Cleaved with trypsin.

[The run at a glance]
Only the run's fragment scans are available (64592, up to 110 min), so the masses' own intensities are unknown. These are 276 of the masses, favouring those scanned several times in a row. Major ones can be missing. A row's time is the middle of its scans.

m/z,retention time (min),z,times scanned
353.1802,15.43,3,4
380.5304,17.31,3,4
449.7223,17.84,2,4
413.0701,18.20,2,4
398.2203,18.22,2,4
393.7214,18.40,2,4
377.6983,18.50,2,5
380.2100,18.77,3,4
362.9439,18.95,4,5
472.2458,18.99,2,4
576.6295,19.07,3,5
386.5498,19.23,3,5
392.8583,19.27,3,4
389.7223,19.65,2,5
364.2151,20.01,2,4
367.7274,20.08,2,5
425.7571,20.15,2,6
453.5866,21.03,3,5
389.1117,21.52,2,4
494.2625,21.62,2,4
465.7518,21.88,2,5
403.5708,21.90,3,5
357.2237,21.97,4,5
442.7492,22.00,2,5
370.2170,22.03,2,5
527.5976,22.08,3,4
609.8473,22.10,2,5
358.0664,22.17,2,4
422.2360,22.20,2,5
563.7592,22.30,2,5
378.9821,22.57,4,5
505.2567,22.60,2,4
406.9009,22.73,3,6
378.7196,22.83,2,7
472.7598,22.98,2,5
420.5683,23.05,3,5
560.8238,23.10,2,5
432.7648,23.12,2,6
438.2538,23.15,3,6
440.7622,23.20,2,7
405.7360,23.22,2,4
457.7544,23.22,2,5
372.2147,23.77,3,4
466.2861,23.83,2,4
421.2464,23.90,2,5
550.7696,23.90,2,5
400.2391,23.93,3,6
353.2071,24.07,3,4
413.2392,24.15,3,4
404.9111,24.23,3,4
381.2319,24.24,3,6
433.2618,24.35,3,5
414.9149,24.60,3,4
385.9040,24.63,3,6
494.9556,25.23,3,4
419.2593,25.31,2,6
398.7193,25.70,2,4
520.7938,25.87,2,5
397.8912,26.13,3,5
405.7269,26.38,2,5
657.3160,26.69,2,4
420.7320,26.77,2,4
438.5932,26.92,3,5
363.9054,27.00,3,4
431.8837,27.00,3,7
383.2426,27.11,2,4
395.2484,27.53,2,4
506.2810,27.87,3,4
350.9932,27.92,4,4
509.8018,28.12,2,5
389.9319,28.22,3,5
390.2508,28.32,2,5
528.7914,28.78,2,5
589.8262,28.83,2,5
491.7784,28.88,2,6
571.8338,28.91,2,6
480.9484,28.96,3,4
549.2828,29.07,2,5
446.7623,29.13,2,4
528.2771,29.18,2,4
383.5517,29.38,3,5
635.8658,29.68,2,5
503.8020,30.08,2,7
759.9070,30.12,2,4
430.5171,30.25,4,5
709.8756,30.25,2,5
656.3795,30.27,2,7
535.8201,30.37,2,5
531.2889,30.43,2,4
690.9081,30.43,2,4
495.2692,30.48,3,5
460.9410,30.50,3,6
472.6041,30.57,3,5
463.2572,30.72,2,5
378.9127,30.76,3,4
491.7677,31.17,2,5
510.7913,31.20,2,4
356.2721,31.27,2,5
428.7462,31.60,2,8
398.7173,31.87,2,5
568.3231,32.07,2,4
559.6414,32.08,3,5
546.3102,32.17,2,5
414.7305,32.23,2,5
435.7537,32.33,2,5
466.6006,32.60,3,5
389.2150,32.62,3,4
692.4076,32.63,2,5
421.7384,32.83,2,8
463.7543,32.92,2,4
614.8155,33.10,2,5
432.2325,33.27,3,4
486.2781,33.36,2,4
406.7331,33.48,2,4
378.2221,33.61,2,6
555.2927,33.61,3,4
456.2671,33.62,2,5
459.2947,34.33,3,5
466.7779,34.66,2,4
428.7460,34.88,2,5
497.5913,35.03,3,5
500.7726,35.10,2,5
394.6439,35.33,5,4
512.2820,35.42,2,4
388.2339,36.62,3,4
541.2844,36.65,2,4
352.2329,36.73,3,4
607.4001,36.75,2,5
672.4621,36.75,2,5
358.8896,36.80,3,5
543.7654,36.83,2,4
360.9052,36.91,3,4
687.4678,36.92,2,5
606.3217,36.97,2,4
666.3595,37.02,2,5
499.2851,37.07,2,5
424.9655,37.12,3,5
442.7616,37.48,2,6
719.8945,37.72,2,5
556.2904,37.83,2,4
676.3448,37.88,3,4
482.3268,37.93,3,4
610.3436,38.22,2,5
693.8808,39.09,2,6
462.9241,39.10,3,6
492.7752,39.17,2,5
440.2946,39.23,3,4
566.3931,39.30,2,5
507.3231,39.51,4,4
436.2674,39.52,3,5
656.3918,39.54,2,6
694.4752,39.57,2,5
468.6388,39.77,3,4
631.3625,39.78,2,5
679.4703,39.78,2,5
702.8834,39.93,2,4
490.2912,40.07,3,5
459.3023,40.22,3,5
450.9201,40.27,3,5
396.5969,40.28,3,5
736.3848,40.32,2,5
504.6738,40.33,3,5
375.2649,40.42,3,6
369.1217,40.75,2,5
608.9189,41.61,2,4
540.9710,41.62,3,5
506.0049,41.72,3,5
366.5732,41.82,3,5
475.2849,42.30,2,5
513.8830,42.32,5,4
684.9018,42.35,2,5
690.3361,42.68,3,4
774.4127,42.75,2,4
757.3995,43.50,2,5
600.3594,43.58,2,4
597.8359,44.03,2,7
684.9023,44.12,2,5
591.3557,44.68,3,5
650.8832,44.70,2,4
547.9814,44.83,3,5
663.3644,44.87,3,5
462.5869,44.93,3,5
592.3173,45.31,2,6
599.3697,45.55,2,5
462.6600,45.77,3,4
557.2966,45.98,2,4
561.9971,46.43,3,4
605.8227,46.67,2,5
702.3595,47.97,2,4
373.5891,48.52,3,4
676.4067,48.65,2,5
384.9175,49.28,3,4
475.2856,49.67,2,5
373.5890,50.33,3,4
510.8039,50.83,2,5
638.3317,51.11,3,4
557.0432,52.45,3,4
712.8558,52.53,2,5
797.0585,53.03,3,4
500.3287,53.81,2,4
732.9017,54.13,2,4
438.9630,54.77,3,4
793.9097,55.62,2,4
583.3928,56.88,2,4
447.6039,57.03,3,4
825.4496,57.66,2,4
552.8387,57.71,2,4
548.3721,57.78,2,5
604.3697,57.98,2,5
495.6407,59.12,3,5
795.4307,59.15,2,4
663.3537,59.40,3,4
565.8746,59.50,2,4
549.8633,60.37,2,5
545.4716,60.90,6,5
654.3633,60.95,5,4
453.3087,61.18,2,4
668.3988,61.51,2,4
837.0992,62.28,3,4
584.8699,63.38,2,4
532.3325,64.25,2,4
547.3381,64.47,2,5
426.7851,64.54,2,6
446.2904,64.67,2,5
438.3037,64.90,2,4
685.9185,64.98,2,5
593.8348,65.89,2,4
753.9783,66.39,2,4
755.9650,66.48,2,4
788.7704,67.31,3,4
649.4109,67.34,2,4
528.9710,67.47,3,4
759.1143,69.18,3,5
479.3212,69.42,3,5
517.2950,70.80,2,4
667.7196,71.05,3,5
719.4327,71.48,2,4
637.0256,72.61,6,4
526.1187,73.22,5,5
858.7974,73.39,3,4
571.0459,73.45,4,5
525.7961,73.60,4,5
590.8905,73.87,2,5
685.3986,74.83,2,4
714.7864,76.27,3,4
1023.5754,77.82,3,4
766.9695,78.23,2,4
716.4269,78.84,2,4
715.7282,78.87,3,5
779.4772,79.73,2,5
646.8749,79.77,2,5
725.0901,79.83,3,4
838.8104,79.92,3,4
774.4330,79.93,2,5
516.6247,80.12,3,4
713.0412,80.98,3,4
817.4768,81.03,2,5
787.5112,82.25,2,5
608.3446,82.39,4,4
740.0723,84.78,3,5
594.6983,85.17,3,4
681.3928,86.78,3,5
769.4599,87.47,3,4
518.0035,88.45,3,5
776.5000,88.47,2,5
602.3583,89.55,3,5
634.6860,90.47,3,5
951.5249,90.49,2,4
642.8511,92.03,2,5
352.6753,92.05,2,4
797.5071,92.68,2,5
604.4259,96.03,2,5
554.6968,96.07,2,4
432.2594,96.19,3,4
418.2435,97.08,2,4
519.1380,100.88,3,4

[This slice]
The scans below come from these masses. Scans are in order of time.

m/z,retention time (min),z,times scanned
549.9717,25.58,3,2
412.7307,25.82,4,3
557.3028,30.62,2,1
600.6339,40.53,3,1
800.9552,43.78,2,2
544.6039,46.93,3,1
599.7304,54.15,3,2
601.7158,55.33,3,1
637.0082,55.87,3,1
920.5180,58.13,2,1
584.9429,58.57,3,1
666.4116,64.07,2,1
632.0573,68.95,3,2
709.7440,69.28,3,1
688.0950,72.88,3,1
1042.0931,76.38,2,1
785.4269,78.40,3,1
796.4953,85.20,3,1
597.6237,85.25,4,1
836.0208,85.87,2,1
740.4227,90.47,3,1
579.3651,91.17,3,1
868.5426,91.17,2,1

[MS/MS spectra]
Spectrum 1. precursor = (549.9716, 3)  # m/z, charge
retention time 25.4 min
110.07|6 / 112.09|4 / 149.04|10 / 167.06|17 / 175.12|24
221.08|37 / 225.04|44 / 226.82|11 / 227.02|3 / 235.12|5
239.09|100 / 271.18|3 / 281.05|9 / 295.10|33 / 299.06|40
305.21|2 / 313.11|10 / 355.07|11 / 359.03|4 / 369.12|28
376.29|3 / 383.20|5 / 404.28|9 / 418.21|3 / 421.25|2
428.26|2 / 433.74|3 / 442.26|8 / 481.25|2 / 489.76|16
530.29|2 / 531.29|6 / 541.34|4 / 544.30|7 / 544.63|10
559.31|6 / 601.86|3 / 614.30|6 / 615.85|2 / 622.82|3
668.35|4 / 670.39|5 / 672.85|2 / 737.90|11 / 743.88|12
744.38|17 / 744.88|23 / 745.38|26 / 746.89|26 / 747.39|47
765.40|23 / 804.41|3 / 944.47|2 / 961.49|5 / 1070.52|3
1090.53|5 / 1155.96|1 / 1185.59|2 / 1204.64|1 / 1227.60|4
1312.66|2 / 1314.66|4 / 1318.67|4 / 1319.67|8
Best candidate: (tmtpro)-VHEGRPHIQDR
Posterior probability: 99%
Peak assignments:
175.12 y1 +R
418.21 y3 +QD
531.29 y4 +I
668.35 y5 +H
765.40 y6 +P
383.20 y6++
489.76 y8++ +GR
622.82 y10++ +HE
404.28 b1 +(tmtpro)-V
541.34 b2 +H
271.18 b2++
670.39 b3 +E
442.26 b5++ +GR
559.31 b7++ +PH
615.85 b8++ +I
747.39 y6-H2O
961.49 y8-NH3
481.25 y8-NH3++
1090.53 y9-NH3
1227.60 y10-NH3
614.30 y10-NH3++
433.74 b5-NH3++
376.29 a1
544.30 parent-NH3+++
110.07 imm H
112.09 imm R-NH3
305.21 intact tag
544.63 parent-NH3+++ iso1

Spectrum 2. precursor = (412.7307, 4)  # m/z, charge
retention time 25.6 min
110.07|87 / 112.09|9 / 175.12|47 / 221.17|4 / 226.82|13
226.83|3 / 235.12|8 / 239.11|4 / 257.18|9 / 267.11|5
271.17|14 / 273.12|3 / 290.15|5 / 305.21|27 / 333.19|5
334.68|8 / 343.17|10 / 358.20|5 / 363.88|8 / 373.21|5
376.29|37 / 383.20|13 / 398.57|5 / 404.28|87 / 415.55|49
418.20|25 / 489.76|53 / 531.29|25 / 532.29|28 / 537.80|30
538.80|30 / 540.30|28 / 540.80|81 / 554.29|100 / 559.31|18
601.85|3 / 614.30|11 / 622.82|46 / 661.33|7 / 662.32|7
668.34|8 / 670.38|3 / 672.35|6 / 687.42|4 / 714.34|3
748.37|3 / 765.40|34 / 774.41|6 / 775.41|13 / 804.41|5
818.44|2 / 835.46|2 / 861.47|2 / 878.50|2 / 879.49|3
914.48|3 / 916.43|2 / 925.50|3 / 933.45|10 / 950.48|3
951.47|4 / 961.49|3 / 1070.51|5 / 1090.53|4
The same neutral mass as scan 1, in a different charge state and at about the same time. The peaks in common include that scan's y1, y3, y4, y5, y6, y6++, y8++ and y10++.
Best candidate: (tmtpro)-VHEGRPHIQDR
Posterior probability: 99%
Peak assignments:
175.12 y1 +R
290.15 y2 +D
418.20 y3 +Q
531.29 y4 +I
668.34 y5 +H
334.68 y5++
765.40 y6 +P
383.20 y6++
489.76 y8++ +GR
554.29 y9++ +E
622.82 y10++ +H
415.55 y10+++
404.28 b1 +(tmtpro)-V
271.17 b2++ +H
670.38 b3 +E
559.31 b7++
373.21 b7+++
273.12 y2-NH3
748.37 y6-NH3
961.49 y8-NH3
1090.53 y9-NH3
614.30 y10-NH3++
376.29 a1
235.12 int(PH)
239.11 int(HE-CO)
267.11 int(HE)
343.17 int(EGR)
110.07 imm H
112.09 imm R-NH3
305.21 intact tag

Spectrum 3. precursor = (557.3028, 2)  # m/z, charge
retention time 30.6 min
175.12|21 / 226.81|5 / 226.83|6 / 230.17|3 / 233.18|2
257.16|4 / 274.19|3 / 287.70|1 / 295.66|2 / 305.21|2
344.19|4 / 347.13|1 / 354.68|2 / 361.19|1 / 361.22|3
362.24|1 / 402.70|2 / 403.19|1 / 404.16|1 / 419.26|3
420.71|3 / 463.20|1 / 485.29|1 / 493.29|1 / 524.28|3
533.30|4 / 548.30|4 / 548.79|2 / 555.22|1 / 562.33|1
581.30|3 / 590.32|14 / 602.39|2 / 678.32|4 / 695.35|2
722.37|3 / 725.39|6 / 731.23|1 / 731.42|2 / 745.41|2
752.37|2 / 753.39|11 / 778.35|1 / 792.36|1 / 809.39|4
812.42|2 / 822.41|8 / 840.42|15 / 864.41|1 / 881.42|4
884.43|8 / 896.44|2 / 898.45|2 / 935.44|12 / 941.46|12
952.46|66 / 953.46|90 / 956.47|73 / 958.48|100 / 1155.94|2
Best candidate: (tmtpro)-GGNGYSVR
Posterior probability: 99%
Peak assignments:
175.12 y1 +R
274.19 y2 +V
361.22 y3 +S
524.28 y4 +Y
581.30 y5 +G
695.35 y6 +N
752.37 y7 +G
362.24 b1 +(tmtpro)-G
419.26 b2 +G
533.30 b3 +N
590.32 b4 +G
753.39 b5 +Y
840.42 b6 +S
257.16 y2-NH3
344.19 y3-NH3
678.32 y6-NH3
822.41 b6-H2O
562.33 a4
725.39 a5
812.42 a6
548.30 parent-H2O++
548.79 parent-NH3++
305.21 intact tag

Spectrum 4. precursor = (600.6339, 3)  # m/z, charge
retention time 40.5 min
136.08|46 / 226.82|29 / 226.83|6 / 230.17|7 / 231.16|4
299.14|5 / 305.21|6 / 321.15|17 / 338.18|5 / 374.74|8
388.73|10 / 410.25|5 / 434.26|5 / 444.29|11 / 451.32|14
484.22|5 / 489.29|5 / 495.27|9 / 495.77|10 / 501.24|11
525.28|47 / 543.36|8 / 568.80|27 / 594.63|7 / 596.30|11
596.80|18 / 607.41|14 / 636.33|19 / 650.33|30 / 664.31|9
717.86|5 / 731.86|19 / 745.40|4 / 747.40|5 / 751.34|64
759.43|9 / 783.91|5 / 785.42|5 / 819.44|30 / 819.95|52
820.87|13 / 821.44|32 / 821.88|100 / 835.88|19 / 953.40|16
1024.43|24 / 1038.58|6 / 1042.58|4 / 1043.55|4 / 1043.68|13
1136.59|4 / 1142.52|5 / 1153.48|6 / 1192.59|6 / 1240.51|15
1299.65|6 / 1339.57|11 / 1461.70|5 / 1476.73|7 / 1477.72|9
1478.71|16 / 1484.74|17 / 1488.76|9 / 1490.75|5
Best candidate: (tmtpro)-RVSQ(deam)ASDSYYYR
Posterior probability: 99%
Peak assignments:
338.18 y2 +YR
501.24 y3 +Y
664.31 y4 +Y
751.34 y5 +S
953.40 y7 +SD
1024.43 y8 +A
1153.48 y9 +Q(deam)
1240.51 y10 +S
1339.57 y11 +V
231.16 b1++ +(tmtpro)-R
388.73 b4++ +VSQ(deam)
525.28 b7++ +ASD
1136.59 b8 +S
568.80 b8++
1299.65 b9 +Y
650.33 b9++
731.86 b10++ +Y
321.15 y2-NH3
484.22 y3-NH3
543.36 b2-NH3
759.43 b4-NH3
594.63 parent-H2O+++
136.08 imm Y
305.21 intact tag

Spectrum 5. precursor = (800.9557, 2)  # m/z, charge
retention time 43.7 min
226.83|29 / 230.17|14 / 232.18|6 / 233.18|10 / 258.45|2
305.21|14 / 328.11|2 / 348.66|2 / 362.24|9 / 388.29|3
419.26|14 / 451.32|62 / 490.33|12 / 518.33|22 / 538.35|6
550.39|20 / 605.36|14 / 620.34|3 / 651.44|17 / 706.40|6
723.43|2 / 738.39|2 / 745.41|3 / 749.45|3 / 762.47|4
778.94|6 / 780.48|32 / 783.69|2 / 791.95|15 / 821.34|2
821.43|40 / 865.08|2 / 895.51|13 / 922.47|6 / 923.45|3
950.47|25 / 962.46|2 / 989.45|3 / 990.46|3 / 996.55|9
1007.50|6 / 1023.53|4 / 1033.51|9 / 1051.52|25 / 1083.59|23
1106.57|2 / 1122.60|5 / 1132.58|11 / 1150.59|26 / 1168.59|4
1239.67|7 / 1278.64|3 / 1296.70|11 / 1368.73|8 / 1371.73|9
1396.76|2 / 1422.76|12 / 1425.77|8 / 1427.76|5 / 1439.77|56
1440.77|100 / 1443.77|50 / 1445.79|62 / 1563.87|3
Best candidate: (tmtpro)-GGVSTDETVK(tmtpro)
Posterior probability: 99%
Peak assignments:
451.32 y1 +K(tmtpro)
550.39 y2 +V
651.44 y3 +T
780.48 y4 +E
895.51 y5 +D
996.55 y6 +T
1083.59 y7 +S
1239.67 y9 +GV
620.34 y9++
362.24 b1 +(tmtpro)-G
419.26 b2 +G
518.33 b3 +V
605.36 b4 +S
706.40 b5 +T
821.43 b6 +D
950.47 b7 +E
1051.52 b8 +T
1150.59 b9 +V
762.47 y4-H2O
1033.51 b8-H2O
1132.58 b9-H2O
490.33 a3
1023.53 a8
1122.60 a9
791.95 parent-H2O++
305.21 intact tag

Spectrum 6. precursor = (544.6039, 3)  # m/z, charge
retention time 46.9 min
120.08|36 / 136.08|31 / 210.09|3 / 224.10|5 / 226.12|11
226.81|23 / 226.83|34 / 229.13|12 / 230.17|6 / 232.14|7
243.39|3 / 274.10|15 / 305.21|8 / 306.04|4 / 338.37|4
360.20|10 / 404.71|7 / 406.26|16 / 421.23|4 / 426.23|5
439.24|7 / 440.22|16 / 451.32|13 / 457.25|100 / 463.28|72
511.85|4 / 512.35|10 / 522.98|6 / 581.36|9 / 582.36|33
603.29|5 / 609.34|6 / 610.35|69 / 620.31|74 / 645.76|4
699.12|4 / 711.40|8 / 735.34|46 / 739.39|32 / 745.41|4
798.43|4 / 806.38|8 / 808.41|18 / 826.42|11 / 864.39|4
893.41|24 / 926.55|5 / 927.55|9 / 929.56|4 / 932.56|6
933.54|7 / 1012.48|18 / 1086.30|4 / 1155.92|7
Best candidate: (tmtpro)-TGFESADYPQGR
Posterior probability: 99%
Peak assignments:
232.14 y2 +GR
360.20 y3 +Q
457.25 y4 +P
229.13 y4++
620.31 y5 +Y
735.34 y6 +D
806.38 y7 +A
893.41 y8 +S
406.26 b1 +(tmtpro)-T
463.28 b2 +G
610.35 b3 +F
739.39 b4 +E
826.42 b5 +S
1012.48 b7 +AD
439.24 y4-H2O
440.22 y4-NH3
603.29 y5-NH3
808.41 b5-H2O
582.36 a3
711.40 a4
798.43 a5
226.12 int(PQ)
274.10 int(SAD)
120.08 imm F
136.08 imm Y
305.21 intact tag

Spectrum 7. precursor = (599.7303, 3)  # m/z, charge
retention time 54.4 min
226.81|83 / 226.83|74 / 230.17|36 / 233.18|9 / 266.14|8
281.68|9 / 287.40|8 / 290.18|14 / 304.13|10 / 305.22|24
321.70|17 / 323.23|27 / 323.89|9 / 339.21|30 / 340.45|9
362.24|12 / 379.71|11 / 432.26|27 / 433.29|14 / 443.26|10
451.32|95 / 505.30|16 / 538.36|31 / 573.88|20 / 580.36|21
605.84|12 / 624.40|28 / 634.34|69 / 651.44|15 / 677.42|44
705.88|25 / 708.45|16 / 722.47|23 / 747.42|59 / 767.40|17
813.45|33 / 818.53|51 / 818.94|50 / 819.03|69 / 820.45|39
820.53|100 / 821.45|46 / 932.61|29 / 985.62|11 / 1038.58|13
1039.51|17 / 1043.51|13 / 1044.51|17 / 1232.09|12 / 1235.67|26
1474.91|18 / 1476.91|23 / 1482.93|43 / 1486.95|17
Best candidate: (tmtpro)-GK(tmtpro)APLATVK(tmtpro)
Posterior probability: 99%
Peak assignments:
451.32 y1 +K(tmtpro)
651.44 y3 +TV
722.47 y4 +A
932.61 y6 +PL
362.24 b1 +(tmtpro)-G
433.29 b3++ +K(tmtpro)A
538.36 b5++ +PL
573.88 b6++ +A
624.40 b7++ +T
818.53 y5-NH3
305.22 intact tag

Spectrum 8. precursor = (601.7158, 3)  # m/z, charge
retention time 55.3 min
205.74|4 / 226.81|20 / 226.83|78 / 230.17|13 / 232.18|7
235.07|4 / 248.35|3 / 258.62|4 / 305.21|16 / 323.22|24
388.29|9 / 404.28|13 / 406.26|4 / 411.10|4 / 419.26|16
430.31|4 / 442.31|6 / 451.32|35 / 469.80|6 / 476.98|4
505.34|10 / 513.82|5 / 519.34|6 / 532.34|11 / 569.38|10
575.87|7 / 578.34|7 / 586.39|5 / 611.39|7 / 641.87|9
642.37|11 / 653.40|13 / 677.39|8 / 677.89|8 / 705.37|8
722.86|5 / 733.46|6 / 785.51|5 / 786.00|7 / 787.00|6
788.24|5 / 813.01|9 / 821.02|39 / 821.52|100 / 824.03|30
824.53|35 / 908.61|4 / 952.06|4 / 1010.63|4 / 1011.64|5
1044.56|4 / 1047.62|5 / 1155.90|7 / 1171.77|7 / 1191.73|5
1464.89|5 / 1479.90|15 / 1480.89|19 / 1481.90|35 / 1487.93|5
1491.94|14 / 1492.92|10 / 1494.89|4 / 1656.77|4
Best candidate: (tmtpro)-K(tmtpro)SNVIAMK(tmtpro)
Posterior probability: 90%
Peak assignments:
451.32 y1 +K(tmtpro)
653.40 y3 +AM
469.80 b3++ +(tmtpro)-K(tmtpro)SN
519.34 b4++ +V
575.87 b5++ +I
611.39 b6++ +A
305.21 intact tag

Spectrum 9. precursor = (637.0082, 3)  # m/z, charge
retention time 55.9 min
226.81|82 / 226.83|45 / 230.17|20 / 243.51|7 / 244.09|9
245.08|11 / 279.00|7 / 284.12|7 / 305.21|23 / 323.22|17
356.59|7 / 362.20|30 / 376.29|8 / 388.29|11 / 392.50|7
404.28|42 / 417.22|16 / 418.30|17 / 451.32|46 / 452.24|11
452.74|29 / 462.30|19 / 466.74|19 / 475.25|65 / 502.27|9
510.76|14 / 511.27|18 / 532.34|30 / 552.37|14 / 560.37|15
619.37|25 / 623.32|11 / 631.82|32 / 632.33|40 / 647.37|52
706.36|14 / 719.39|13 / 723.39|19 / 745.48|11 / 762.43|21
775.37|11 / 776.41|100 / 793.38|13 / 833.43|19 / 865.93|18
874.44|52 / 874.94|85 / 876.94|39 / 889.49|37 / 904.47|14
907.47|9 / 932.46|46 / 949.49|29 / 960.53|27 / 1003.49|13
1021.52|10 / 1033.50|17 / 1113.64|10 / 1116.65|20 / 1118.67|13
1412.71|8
Best candidate: (tmtpro)-VQDELAPEGFSTRR
Posterior probability: 99%
Peak assignments:
723.39 y6
362.20 y6++
949.49 y8 +PE
475.25 y8++
510.76 y9++ +A
631.82 y11++ +EL
404.28 b1 +(tmtpro)-V
532.34 b2 +Q
647.37 b3 +D
776.41 b4 +E
889.49 b5 +L
960.53 b6 +A
502.27 y4-NH3
706.36 y6-NH3
932.46 y8-NH3
466.74 y8-NH3++
1003.49 y9-NH3
376.29 a1
619.37 a3
244.09 int(QD)
245.08 int(DE)
284.12 int(PEG)
305.21 intact tag
511.27 y9++ iso1
632.33 y11++ iso1

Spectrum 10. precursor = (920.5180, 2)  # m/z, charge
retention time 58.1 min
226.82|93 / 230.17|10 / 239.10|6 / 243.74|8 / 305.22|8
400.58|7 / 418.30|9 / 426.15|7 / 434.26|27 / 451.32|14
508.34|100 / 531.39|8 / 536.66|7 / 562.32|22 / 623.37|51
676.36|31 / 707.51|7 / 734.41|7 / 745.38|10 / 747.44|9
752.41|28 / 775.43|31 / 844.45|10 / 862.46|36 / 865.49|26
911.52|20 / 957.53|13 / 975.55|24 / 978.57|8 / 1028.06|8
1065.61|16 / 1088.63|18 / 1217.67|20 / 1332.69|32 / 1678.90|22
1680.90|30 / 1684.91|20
Best candidate: (tmtpro)-EGANVSIIEN(deam)GK(tmtpro)
Posterior probability: 99%
Peak assignments:
451.32 y1 +K(tmtpro)
508.34 y2 +G
623.37 y3 +N(deam)
752.41 y4 +E
865.49 y5 +I
978.57 y6 +I
1065.61 y7 +S
434.26 b1 +(tmtpro)-E
562.32 b3 +GA
676.36 b4 +N
775.43 b5 +V
862.46 b6 +S
975.55 b7 +I
1088.63 b8 +I
1217.67 b9 +E
1332.69 b10 +N(deam)
734.41 y4-H2O
844.45 b6-H2O
957.53 b7-H2O
747.44 a5
911.52 parent-H2O++
305.22 intact tag

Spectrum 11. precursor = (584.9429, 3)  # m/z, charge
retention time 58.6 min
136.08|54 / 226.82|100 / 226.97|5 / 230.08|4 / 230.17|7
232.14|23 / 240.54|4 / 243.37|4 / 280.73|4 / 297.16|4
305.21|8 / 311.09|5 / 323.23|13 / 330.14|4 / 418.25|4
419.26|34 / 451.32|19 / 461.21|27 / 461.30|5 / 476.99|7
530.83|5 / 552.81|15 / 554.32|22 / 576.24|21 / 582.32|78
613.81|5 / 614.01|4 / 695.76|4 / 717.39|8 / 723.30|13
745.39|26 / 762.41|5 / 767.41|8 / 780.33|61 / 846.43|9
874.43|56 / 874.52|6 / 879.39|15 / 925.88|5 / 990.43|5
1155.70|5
Best candidate: (tmtpro)-NYYEVGFDNDGR
Posterior probability: 99%
Peak assignments:
232.14 y2 +GR
461.21 y4 +ND
576.24 y5 +D
723.30 y6 +F
780.33 y7 +G
879.39 y8 +V
419.26 b1 +(tmtpro)-N
582.32 b2 +Y
745.39 b3 +Y
874.43 b4 +E
330.14 y3-NH3
990.43 y9-H2O
554.32 a2
717.39 a3
846.43 a4
230.08 int(DN)
136.08 imm Y
305.21 intact tag

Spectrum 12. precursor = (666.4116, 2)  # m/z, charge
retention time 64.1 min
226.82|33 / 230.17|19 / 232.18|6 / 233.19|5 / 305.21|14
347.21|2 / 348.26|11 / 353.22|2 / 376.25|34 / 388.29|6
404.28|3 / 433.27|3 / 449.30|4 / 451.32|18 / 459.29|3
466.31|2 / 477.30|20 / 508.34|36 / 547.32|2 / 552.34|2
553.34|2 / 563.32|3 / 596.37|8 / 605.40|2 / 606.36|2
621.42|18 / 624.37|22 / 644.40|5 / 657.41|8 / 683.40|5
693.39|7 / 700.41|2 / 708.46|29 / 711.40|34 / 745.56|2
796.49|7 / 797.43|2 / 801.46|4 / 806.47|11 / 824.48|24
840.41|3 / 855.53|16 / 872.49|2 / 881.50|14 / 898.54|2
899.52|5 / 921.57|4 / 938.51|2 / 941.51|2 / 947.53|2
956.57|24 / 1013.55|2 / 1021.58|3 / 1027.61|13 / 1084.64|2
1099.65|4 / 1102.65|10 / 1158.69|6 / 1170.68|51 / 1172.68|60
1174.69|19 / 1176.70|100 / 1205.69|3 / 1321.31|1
Best candidate: (tmtpro)-ATFSLGK(tmtpro)
Posterior probability: 99%
Peak assignments:
451.32 y1 +K(tmtpro)
508.34 y2 +G
621.42 y3 +L
708.46 y4 +S
855.53 y5 +F
956.57 y6 +T
376.25 b1 +(tmtpro)-A
477.30 b2 +T
624.37 b3 +F
711.40 b4 +S
824.48 b5 +L
881.50 b6 +G
459.29 b2-H2O
606.36 b3-H2O
693.39 b4-H2O
806.47 b5-H2O
348.26 a1
449.30 a2
596.37 a3
683.40 a4
657.41 parent-H2O++
305.21 intact tag

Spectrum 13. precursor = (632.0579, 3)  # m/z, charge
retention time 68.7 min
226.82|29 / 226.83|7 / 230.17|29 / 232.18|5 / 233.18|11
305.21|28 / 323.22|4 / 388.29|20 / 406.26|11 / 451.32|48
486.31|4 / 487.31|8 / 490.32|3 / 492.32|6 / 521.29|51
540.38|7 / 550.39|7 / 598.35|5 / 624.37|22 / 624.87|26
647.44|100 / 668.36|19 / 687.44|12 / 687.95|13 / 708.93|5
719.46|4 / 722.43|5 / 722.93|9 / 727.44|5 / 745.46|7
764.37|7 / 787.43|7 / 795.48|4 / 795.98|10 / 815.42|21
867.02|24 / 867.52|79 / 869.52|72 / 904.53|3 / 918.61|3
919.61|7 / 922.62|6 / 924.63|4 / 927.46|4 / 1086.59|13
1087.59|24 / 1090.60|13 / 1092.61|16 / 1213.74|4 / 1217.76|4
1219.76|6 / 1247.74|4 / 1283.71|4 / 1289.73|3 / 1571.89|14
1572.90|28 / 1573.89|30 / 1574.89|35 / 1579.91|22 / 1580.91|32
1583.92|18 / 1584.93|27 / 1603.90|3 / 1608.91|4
Best candidate: (tmtpro)-TDFFK(tmtpro)PVK(tmtpro)
Posterior probability: 99%
Peak assignments:
451.32 y1 +K(tmtpro)
550.39 y2 +V
647.44 y3 +P
540.38 y4++ +K(tmtpro)
687.44 y6++ +FF
406.26 b1 +(tmtpro)-T
521.29 b2 +D
668.36 b3 +F
815.42 b4 +F
1247.74 b5 +K(tmtpro)
624.37 b5++
722.43 b7++ +PV
787.43 a4
727.44 int(FFK(tmtpro))
305.21 intact tag
624.87 b5++ iso1
687.95 y6++ iso1
722.93 b7++ iso1

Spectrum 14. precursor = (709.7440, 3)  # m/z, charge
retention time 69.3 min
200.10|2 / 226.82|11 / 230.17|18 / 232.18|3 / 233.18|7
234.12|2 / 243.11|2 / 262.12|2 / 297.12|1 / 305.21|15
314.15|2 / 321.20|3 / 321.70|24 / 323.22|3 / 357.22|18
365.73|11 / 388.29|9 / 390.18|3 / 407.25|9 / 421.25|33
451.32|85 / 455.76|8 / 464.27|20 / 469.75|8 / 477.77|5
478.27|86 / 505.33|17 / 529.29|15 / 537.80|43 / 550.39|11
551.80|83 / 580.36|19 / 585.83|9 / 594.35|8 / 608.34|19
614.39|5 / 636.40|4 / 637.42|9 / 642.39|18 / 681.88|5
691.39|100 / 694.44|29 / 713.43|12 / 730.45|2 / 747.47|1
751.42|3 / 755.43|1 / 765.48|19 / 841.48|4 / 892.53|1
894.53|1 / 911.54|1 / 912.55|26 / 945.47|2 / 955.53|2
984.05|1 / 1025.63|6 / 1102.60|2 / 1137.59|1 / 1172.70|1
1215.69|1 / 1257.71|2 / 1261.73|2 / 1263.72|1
Best candidate: (tmtpro)-TVHAQNFIFAGSVK(tmtpro)
Posterior probability: 99%
Peak assignments:
451.32 y1 +K(tmtpro)
550.39 y2 +V
637.42 y3 +S
694.44 y4 +G
765.48 y5 +A
912.55 y6 +F
1025.63 y7 +I
1172.70 y8 +F
505.33 b2 +(tmtpro)-TV
642.39 b3 +H
321.70 b3++
713.43 b4 +A
357.22 b4++
841.48 b5 +Q
421.25 b5++
955.53 b6 +N
478.27 b6++
1102.60 b7 +F
551.80 b7++
1215.69 b8 +I
608.34 b8++
681.88 b9++ +F
747.47 y5-H2O
894.53 y6-H2O
469.75 b6-NH3++
614.39 a3
200.10 int(AQ)
234.12 int(NF-CO)
243.11 int(QN)
262.12 int(NF)
314.15 int(AQN)
390.18 int(QNF)
305.21 intact tag

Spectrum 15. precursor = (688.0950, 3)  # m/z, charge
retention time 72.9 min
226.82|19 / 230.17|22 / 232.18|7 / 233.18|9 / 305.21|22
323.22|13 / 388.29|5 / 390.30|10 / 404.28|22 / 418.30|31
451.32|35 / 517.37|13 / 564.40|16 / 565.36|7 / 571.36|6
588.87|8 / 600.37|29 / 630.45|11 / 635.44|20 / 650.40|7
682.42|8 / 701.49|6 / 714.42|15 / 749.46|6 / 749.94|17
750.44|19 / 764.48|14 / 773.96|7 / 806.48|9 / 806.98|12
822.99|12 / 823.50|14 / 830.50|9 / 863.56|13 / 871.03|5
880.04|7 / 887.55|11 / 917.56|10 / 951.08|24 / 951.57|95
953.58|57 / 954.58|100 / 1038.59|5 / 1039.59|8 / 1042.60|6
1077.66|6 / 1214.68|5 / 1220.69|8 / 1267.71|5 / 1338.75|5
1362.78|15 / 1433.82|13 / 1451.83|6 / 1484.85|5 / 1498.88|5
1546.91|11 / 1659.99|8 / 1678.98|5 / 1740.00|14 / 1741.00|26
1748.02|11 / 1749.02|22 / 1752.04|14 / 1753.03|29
Best candidate: (tmtpro)-IFSK(tmtpro)DVEAIK(tmtpro)
Posterior probability: 99%
Peak assignments:
451.32 y1 +K(tmtpro)
564.40 y2 +I
635.44 y3 +A
764.48 y4 +E
863.56 y5 +V
749.46 y8++ +SK(tmtpro)D
822.99 y9++ +F
418.30 b1 +(tmtpro)-I
600.37 b5++
714.42 b7++ +VE
1498.88 b8 +A
749.94 b8++
806.48 b9++ +I
390.30 a1
682.42 parent-NH3+++
305.21 intact tag
750.44 b8++ iso1
806.98 b9++ iso1
823.50 y9++ iso1

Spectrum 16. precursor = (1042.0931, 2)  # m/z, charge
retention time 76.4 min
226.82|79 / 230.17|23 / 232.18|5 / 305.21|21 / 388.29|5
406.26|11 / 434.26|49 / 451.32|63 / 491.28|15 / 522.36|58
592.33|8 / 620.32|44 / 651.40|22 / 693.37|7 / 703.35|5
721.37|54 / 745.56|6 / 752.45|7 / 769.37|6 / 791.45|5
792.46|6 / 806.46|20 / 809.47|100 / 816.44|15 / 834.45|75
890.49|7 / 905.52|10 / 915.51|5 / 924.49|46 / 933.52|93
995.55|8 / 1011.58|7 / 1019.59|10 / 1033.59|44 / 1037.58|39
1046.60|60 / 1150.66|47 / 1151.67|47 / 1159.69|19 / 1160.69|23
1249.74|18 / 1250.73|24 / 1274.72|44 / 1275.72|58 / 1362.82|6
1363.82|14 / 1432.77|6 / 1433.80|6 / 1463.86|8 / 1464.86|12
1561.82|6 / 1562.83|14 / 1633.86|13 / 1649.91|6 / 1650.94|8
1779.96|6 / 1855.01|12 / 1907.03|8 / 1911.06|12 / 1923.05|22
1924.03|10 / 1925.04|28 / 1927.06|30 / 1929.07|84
Best candidate: (tmtpro)-EGETLVLLDGTEAK(tmtpro)
Posterior probability: 99%
Peak assignments:
451.32 y1 +K(tmtpro)
522.36 y2 +A
651.40 y3 +E
752.45 y4 +T
809.47 y5 +G
924.49 y6 +D
1037.58 y7 +L
1150.66 y8 +L
1249.74 y9 +V
1362.82 y10 +L
1463.86 y11 +T
1649.91 y13 +GE
434.26 b1 +(tmtpro)-E
491.28 b2 +G
620.32 b3 +E
721.37 b4 +T
834.45 b5 +L
933.52 b6 +V
1046.60 b7 +L
1159.69 b8 +L
1274.72 b9 +D
1561.82 b12 +GTE
791.45 y5-H2O
703.35 b4-H2O
816.44 b5-H2O
915.51 b6-H2O
406.26 a1
592.33 a3
693.37 a4
806.46 a5
905.52 a6
305.21 intact tag
1151.67 y8 iso1
1160.69 b8 iso1
1250.73 y9 iso1
1275.72 b9 iso1
1464.86 y11 iso1

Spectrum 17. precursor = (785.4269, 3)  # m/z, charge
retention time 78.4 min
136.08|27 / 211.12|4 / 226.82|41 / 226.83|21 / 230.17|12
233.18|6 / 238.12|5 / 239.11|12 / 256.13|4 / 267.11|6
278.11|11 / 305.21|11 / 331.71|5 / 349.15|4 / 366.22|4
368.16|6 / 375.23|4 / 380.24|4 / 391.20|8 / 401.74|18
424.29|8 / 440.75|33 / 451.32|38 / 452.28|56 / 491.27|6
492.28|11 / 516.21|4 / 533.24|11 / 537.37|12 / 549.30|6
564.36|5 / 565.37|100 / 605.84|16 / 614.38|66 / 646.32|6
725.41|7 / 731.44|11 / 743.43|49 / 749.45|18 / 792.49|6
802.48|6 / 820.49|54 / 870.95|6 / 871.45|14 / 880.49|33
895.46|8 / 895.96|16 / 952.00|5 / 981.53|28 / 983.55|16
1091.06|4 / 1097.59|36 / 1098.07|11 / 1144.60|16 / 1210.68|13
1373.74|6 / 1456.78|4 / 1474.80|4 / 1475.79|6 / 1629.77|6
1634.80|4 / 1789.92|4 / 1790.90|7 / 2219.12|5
Best candidate: (tmtpro)-FIPSAYNLYTHEYK(tmtpro)
Posterior probability: 99%
Peak assignments:
451.32 y1 +K(tmtpro)
614.38 y2 +Y
743.43 y3 +E
880.49 y4 +H
440.75 y4++
981.53 y5 +T
491.27 y5++
1144.60 y6 +Y
1789.92 y12
895.46 y12++
952.00 y13++ +I
452.28 b1 +(tmtpro)-F
565.37 b2 +I
749.45 b4 +PS
820.49 b5 +A
983.55 b6 +Y
1097.59 b7 +N
1210.68 b8 +L
1373.74 b9 +Y
1474.80 b10 +T
870.95 b12++ +HE
725.41 y3-H2O
731.44 b4-H2O
802.48 b5-H2O
1456.78 b10-H2O
424.29 a1
537.37 a2
792.49 a5
211.12 int(TH-CO)
238.12 int(PSA-H2O)
239.11 int(TH)
256.13 int(PSA)
267.11 int(HE)
278.11 int(YN)
349.15 int(AYN)
368.16 int(THE)
391.20 int(YNL)
533.24 int(PSAYN)
646.32 int(PSAYNL)
136.08 imm Y
305.21 intact tag
895.96 y12++ iso1
1475.79 b10 iso1

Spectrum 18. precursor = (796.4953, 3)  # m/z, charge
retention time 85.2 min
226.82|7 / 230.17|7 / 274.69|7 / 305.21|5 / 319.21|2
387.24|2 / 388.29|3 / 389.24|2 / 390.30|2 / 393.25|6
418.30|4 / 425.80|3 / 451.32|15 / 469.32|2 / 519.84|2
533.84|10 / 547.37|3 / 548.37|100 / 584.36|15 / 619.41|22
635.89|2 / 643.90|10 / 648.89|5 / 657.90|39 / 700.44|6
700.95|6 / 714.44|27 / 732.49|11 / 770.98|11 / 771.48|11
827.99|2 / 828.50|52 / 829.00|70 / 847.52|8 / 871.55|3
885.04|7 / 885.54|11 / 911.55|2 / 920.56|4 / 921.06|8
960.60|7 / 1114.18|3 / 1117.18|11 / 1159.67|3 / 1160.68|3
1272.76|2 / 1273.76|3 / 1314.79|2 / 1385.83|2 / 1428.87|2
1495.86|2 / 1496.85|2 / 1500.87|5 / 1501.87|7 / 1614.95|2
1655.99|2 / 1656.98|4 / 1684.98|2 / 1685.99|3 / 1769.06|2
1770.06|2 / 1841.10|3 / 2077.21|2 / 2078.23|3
Best candidate: (tmtpro)-LK(tmtpro)SETFILDLAPK(tmtpro)
Posterior probability: 99%
Peak assignments:
451.32 y1 +K(tmtpro)
548.37 y2 +P
274.69 y2++
619.41 y3 +A
732.49 y4 +L
847.52 y5 +D
960.60 y6 +L
418.30 b1 +(tmtpro)-L
425.80 b2++ +K(tmtpro)
469.32 b3++ +S
533.84 b4++ +E
584.36 b5++ +T
1314.79 b6 +F
657.90 b6++
714.44 b7++ +I
770.98 b8++ +L
1655.99 b9 +D
828.50 b9++
1769.06 b10 +L
885.04 b10++
920.56 b11++ +A
648.89 b6-H2O++
911.55 b11-H2O++
390.30 a1
305.21 intact tag
771.48 b8++ iso1
829.00 b9++ iso1
885.54 b10++ iso1
921.06 b11++ iso1
1656.98 b9 iso1
1770.06 b10 iso1

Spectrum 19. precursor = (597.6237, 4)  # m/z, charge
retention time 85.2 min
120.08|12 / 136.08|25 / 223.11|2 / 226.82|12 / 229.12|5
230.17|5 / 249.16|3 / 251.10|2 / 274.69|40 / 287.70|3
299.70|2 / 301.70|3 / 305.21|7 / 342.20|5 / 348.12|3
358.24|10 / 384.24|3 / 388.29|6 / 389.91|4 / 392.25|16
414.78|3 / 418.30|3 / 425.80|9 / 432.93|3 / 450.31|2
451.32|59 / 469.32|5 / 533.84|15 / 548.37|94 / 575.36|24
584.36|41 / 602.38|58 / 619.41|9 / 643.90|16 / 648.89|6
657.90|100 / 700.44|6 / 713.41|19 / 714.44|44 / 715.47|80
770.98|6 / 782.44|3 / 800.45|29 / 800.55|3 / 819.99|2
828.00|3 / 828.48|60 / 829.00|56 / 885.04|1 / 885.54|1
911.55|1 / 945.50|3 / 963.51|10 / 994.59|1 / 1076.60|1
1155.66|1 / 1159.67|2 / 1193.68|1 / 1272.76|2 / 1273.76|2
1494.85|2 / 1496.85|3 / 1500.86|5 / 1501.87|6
Same neutral mass as scan 18, in a different charge state and at about the same time. The peaks in common include that scan's b6++, b7++, b8++, b10++, y1, y2, y2++ and y3.
Best candidate: (tmtpro)-LK(tmtpro)SETFILDLAPK(tmtpro)
Posterior probability: 99%
Peak assignments:
451.32 y1 +K(tmtpro)
548.37 y2 +P
274.69 y2++
619.41 y3 +A
418.30 b1 +(tmtpro)-L
425.80 b2++ +K(tmtpro)
469.32 b3++ +S
533.84 b4++ +E
584.36 b5++ +T
657.90 b6++ +F
714.44 b7++ +I
770.98 b8++ +L
885.04 b10++ +DL
602.38 y3-NH3
301.70 y3-NH3++
715.47 y4-NH3
358.24 y4-NH3++
575.36 b5-H2O++
648.89 b6-H2O++
911.55 b11-H2O++
229.12 int(LD)
342.20 int(ILD)
120.08 imm F
305.21 intact tag
885.54 b10++ iso1
Probably co-isolated: (tmtpro)-SPILLYSDFK(tmtpro)/3 at m/z 597.69, with y3 713.41, y4 800.45, y5 963.51, y6 1076.60

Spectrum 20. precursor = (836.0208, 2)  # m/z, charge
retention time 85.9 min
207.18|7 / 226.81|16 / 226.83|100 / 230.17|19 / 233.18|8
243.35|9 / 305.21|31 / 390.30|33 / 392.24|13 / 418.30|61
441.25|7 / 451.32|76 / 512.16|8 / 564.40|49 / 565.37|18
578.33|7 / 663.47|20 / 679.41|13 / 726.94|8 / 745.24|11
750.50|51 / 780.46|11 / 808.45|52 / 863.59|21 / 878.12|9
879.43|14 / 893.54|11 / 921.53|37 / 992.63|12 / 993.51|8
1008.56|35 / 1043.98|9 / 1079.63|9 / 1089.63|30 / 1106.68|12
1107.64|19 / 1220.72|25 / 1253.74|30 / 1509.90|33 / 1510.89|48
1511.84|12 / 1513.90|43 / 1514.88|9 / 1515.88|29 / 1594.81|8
Best candidate: (tmtpro)-IFNEISVIK(tmtpro)
Posterior probability: 99%
Peak assignments:
451.32 y1 +K(tmtpro)
564.40 y2 +I
663.47 y3 +V
750.50 y4 +S
863.59 y5 +I
992.63 y6 +E
1106.68 y7 +N
1253.74 y8 +F
418.30 b1 +(tmtpro)-I
565.37 b2 +F
679.41 b3 +N
808.45 b4 +E
921.53 b5 +I
1008.56 b6 +S
1107.64 b7 +V
1220.72 b8 +I
1089.63 b7-H2O
390.30 a1
780.46 a4
893.54 a5
305.21 intact tag

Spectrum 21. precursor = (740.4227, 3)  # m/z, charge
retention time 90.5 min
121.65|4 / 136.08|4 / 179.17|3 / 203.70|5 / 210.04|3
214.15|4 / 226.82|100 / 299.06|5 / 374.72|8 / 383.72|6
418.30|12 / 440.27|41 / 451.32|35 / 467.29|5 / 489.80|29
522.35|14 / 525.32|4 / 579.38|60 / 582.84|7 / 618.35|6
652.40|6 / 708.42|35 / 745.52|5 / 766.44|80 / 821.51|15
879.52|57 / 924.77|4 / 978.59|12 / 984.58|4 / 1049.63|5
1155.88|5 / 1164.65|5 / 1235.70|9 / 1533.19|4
Best candidate: (tmtpro)-LFSNLVADAYLEGAK(tmtpro)
Posterior probability: 99%
Peak assignments:
451.32 y1 +K(tmtpro)
522.35 y2 +A
579.38 y3 +G
708.42 y4 +E
821.51 y5 +L
418.30 b1 +(tmtpro)-L
652.40 b3 +FS
766.44 b4 +N
879.52 b5 +L
978.59 b6 +V
1049.63 b7 +A
1164.65 b8 +D
1235.70 b9 +A
136.08 imm Y

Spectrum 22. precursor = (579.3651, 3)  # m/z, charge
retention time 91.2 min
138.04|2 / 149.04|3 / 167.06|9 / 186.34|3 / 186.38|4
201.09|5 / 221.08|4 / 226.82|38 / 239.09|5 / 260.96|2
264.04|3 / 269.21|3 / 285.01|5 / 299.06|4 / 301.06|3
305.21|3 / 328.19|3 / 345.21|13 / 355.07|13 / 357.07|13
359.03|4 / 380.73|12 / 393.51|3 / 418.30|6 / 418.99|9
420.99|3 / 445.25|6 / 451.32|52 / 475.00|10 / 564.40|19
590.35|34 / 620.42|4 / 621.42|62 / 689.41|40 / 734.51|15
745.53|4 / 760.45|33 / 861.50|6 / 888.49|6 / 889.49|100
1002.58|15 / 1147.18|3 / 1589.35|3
Best candidate: (tmtpro)-IGDVAEILGIK(tmtpro)
Posterior probability: 99%
Peak assignments:
451.32 y1 +K(tmtpro)
564.40 y2 +I
621.42 y3 +G
734.51 y4 +L
418.30 b1 +(tmtpro)-I
590.35 b3 +GD
689.41 b4 +V
760.45 b5 +A
889.49 b6 +E
1002.58 b7 +I
861.50 a6
201.09 int(AE)
305.21 intact tag

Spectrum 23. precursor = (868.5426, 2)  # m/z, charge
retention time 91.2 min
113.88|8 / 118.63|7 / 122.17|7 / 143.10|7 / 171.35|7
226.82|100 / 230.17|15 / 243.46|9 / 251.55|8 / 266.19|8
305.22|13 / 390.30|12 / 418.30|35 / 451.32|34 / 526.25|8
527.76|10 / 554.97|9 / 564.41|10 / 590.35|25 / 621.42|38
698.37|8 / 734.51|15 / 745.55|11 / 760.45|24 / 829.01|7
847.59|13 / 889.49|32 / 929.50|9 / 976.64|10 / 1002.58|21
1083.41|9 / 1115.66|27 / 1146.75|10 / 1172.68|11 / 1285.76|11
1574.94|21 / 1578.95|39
The same neutral mass as scan 22, at another charge and at about the same time. Recurring here: that scan's b3, b5, b6, b7, y1, y2, y3 and y4.
Best candidate: (tmtpro)-IGDVAEILGIK(tmtpro)
Posterior probability: 99%
Peak assignments:
451.32 y1 +K(tmtpro)
564.41 y2 +I
621.42 y3 +G
734.51 y4 +L
847.59 y5 +I
976.64 y6 +E
1146.75 y8 +VA
418.30 b1 +(tmtpro)-I
590.35 b3 +GD
760.45 b5 +VA
889.49 b6 +E
1002.58 b7 +I
1115.66 b8 +L
1172.68 b9 +G
1285.76 b10 +I
390.30 a1
305.22 intact tag

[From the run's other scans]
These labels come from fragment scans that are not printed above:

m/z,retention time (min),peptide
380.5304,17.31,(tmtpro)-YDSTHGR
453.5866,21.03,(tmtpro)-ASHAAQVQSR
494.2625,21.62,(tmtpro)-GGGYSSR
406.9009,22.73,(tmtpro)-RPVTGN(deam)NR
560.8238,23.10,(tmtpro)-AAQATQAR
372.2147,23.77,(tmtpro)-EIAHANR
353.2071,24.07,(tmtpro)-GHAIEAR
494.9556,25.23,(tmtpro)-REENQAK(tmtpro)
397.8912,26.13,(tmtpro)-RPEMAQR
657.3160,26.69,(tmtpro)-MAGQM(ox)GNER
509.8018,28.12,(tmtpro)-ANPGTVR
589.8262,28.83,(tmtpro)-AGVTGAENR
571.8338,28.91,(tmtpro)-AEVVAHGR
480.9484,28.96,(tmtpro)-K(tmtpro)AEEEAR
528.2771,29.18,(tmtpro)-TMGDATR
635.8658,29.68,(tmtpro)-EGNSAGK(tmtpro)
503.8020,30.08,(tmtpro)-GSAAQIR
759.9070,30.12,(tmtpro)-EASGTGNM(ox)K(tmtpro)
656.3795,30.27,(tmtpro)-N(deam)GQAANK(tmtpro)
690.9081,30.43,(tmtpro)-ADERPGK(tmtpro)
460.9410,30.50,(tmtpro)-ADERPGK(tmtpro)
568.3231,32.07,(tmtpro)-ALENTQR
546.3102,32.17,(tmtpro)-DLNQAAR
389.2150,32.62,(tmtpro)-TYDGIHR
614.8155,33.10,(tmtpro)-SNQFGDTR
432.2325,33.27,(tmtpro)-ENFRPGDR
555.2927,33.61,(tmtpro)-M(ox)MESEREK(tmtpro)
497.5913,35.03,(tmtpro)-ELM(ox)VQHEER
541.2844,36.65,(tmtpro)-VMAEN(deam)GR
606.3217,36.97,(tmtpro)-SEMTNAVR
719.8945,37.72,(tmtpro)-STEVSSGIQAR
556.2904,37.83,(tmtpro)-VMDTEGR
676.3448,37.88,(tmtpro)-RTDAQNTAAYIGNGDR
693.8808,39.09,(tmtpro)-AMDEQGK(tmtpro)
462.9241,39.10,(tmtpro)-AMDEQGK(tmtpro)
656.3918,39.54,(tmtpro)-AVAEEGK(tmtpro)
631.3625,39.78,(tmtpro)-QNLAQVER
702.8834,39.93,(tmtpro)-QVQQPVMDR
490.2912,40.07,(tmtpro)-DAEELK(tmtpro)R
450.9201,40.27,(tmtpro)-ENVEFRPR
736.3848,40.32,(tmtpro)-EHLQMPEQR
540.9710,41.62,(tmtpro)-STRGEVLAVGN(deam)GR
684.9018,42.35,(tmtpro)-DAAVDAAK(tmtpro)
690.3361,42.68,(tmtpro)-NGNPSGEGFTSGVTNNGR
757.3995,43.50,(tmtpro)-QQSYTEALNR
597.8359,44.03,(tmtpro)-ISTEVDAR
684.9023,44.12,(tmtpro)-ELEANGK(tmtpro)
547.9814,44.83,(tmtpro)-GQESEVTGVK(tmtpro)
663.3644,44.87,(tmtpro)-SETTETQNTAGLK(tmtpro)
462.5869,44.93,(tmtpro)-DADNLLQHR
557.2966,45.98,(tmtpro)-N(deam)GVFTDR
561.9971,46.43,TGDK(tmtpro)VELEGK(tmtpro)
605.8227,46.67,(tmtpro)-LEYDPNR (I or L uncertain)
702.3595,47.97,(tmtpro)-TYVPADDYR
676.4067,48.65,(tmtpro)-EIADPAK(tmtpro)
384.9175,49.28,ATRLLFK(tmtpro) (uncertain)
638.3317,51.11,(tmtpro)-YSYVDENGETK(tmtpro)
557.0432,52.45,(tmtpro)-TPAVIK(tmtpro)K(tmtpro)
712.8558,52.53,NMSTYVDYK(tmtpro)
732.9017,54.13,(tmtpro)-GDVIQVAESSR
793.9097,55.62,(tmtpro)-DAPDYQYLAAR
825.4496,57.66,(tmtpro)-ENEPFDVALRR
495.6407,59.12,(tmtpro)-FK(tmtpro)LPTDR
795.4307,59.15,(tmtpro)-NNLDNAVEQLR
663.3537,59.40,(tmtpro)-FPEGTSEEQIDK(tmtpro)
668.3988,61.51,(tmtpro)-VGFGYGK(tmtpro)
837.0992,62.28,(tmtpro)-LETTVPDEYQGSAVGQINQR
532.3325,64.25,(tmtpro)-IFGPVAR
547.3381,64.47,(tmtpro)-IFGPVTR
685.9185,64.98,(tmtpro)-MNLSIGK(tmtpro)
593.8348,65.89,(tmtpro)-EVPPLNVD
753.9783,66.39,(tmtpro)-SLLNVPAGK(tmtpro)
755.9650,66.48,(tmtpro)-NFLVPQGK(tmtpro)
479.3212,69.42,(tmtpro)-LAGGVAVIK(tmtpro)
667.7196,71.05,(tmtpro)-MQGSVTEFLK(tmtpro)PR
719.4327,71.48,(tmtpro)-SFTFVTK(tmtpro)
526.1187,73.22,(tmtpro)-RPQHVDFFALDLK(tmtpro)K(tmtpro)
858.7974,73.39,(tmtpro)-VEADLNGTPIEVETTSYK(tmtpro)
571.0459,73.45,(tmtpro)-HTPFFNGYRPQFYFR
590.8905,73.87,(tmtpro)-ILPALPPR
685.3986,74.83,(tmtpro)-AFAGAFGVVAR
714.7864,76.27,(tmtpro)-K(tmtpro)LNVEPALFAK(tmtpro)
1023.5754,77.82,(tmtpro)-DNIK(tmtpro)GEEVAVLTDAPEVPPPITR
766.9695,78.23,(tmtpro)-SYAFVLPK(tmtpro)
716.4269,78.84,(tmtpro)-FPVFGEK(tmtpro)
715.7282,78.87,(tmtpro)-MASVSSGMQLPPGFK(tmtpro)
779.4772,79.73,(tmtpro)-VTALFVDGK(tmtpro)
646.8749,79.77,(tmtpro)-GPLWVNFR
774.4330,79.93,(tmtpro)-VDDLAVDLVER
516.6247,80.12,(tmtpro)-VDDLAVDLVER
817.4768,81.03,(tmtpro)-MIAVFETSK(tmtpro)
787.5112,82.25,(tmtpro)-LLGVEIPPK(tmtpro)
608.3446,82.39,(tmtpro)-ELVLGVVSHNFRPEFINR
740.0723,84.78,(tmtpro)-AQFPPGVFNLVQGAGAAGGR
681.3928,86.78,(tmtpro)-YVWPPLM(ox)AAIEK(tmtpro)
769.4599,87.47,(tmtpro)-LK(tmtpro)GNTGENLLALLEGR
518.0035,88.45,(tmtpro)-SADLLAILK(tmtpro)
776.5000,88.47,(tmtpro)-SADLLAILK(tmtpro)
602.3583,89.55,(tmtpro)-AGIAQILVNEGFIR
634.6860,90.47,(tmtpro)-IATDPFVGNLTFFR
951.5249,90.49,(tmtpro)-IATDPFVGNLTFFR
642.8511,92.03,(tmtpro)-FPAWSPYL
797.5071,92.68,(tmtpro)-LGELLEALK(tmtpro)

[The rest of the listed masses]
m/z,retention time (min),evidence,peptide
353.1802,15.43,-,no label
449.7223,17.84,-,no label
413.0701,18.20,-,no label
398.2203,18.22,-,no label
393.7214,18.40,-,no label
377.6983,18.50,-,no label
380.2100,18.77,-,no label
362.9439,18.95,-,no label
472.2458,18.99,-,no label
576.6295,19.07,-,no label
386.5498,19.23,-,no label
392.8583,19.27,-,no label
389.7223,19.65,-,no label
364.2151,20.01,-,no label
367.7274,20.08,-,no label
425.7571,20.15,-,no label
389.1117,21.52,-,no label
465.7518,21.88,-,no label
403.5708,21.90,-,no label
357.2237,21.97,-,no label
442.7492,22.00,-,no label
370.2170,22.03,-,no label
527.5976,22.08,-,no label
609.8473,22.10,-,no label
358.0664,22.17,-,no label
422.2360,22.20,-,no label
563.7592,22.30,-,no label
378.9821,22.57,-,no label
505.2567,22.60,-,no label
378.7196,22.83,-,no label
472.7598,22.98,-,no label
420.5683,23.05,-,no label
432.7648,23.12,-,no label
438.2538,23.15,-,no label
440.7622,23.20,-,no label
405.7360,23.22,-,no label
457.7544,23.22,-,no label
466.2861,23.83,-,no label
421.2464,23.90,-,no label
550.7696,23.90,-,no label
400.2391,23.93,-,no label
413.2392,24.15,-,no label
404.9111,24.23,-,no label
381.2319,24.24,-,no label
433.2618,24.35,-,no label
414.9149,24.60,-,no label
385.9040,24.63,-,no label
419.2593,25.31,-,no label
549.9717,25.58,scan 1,(tmtpro)-VHEGRPHIQDR
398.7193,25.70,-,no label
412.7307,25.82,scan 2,(tmtpro)-VHEGRPHIQDR
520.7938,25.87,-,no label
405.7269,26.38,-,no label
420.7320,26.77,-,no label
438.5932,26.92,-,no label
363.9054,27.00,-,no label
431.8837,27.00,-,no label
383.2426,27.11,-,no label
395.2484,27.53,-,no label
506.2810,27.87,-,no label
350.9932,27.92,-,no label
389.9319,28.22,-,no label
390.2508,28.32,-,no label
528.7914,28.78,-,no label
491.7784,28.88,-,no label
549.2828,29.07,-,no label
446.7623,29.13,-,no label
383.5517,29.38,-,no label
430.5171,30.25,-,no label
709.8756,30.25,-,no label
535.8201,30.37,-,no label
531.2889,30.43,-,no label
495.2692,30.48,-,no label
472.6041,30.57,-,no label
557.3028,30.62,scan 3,(tmtpro)-GGNGYSVR
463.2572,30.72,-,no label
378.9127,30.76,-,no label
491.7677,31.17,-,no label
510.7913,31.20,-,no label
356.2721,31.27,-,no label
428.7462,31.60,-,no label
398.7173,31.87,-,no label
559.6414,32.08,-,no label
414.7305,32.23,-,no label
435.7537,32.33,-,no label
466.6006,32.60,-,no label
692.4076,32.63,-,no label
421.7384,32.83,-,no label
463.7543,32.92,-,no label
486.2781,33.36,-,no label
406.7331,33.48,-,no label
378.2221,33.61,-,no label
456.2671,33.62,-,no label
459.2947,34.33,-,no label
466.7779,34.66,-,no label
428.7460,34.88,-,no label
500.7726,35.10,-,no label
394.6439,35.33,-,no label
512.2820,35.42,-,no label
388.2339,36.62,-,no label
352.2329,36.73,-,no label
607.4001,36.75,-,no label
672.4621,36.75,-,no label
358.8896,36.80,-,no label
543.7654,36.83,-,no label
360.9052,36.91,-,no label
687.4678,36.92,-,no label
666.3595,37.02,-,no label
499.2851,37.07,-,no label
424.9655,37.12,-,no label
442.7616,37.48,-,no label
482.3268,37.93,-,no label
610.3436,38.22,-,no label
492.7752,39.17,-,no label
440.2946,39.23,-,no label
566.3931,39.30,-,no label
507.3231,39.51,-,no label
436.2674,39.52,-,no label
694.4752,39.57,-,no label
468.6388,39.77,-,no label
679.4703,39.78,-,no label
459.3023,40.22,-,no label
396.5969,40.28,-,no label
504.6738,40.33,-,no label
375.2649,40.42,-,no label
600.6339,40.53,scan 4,(tmtpro)-RVSQ(deam)ASDSYYYR
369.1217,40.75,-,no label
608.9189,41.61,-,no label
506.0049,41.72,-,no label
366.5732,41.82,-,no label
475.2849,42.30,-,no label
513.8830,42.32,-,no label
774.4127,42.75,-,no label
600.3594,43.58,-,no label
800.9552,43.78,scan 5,(tmtpro)-GGVSTDETVK(tmtpro)
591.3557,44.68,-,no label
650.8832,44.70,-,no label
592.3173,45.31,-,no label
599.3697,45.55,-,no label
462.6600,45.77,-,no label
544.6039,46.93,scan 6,(tmtpro)-TGFESADYPQGR
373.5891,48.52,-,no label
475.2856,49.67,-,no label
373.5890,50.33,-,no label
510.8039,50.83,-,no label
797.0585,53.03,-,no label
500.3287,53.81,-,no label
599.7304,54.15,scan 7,(tmtpro)-GK(tmtpro)APLATVK(tmtpro)
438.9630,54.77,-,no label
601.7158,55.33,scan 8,(tmtpro)-K(tmtpro)SNVIAMK(tmtpro)
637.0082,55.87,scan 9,(tmtpro)-VQDELAPEGFSTRR
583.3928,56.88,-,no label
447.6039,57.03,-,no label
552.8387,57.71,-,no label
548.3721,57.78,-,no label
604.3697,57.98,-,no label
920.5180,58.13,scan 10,(tmtpro)-EGANVSIIEN(deam)GK(tmtpro)
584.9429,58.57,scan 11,(tmtpro)-NYYEVGFDNDGR
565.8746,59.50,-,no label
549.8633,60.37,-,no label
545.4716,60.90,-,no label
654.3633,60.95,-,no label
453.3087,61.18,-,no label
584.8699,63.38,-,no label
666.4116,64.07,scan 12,(tmtpro)-ATFSLGK(tmtpro)
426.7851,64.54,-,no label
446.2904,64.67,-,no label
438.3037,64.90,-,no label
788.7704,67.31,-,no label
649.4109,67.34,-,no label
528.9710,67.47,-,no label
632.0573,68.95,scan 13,(tmtpro)-TDFFK(tmtpro)PVK(tmtpro)
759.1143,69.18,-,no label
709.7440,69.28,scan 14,(tmtpro)-TVHAQNFIFAGSVK(tmtpro)
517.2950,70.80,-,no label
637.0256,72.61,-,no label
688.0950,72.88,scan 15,(tmtpro)-IFSK(tmtpro)DVEAIK(tmtpro)
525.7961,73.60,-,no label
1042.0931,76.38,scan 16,(tmtpro)-EGETLVLLDGTEAK(tmtpro)
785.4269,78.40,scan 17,(tmtpro)-FIPSAYNLYTHEYK(tmtpro)
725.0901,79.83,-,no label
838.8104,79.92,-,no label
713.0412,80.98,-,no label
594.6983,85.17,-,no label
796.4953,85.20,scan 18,(tmtpro)-LK(tmtpro)SETFILDLAPK(tmtpro)
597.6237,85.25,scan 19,(tmtpro)-LK(tmtpro)SETFILDLAPK(tmtpro)
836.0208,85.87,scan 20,(tmtpro)-IFNEISVIK(tmtpro)
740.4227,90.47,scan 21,(tmtpro)-LFSNLVADAYLEGAK(tmtpro)
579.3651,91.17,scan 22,(tmtpro)-IGDVAEILGIK(tmtpro)
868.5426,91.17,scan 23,(tmtpro)-IGDVAEILGIK(tmtpro)
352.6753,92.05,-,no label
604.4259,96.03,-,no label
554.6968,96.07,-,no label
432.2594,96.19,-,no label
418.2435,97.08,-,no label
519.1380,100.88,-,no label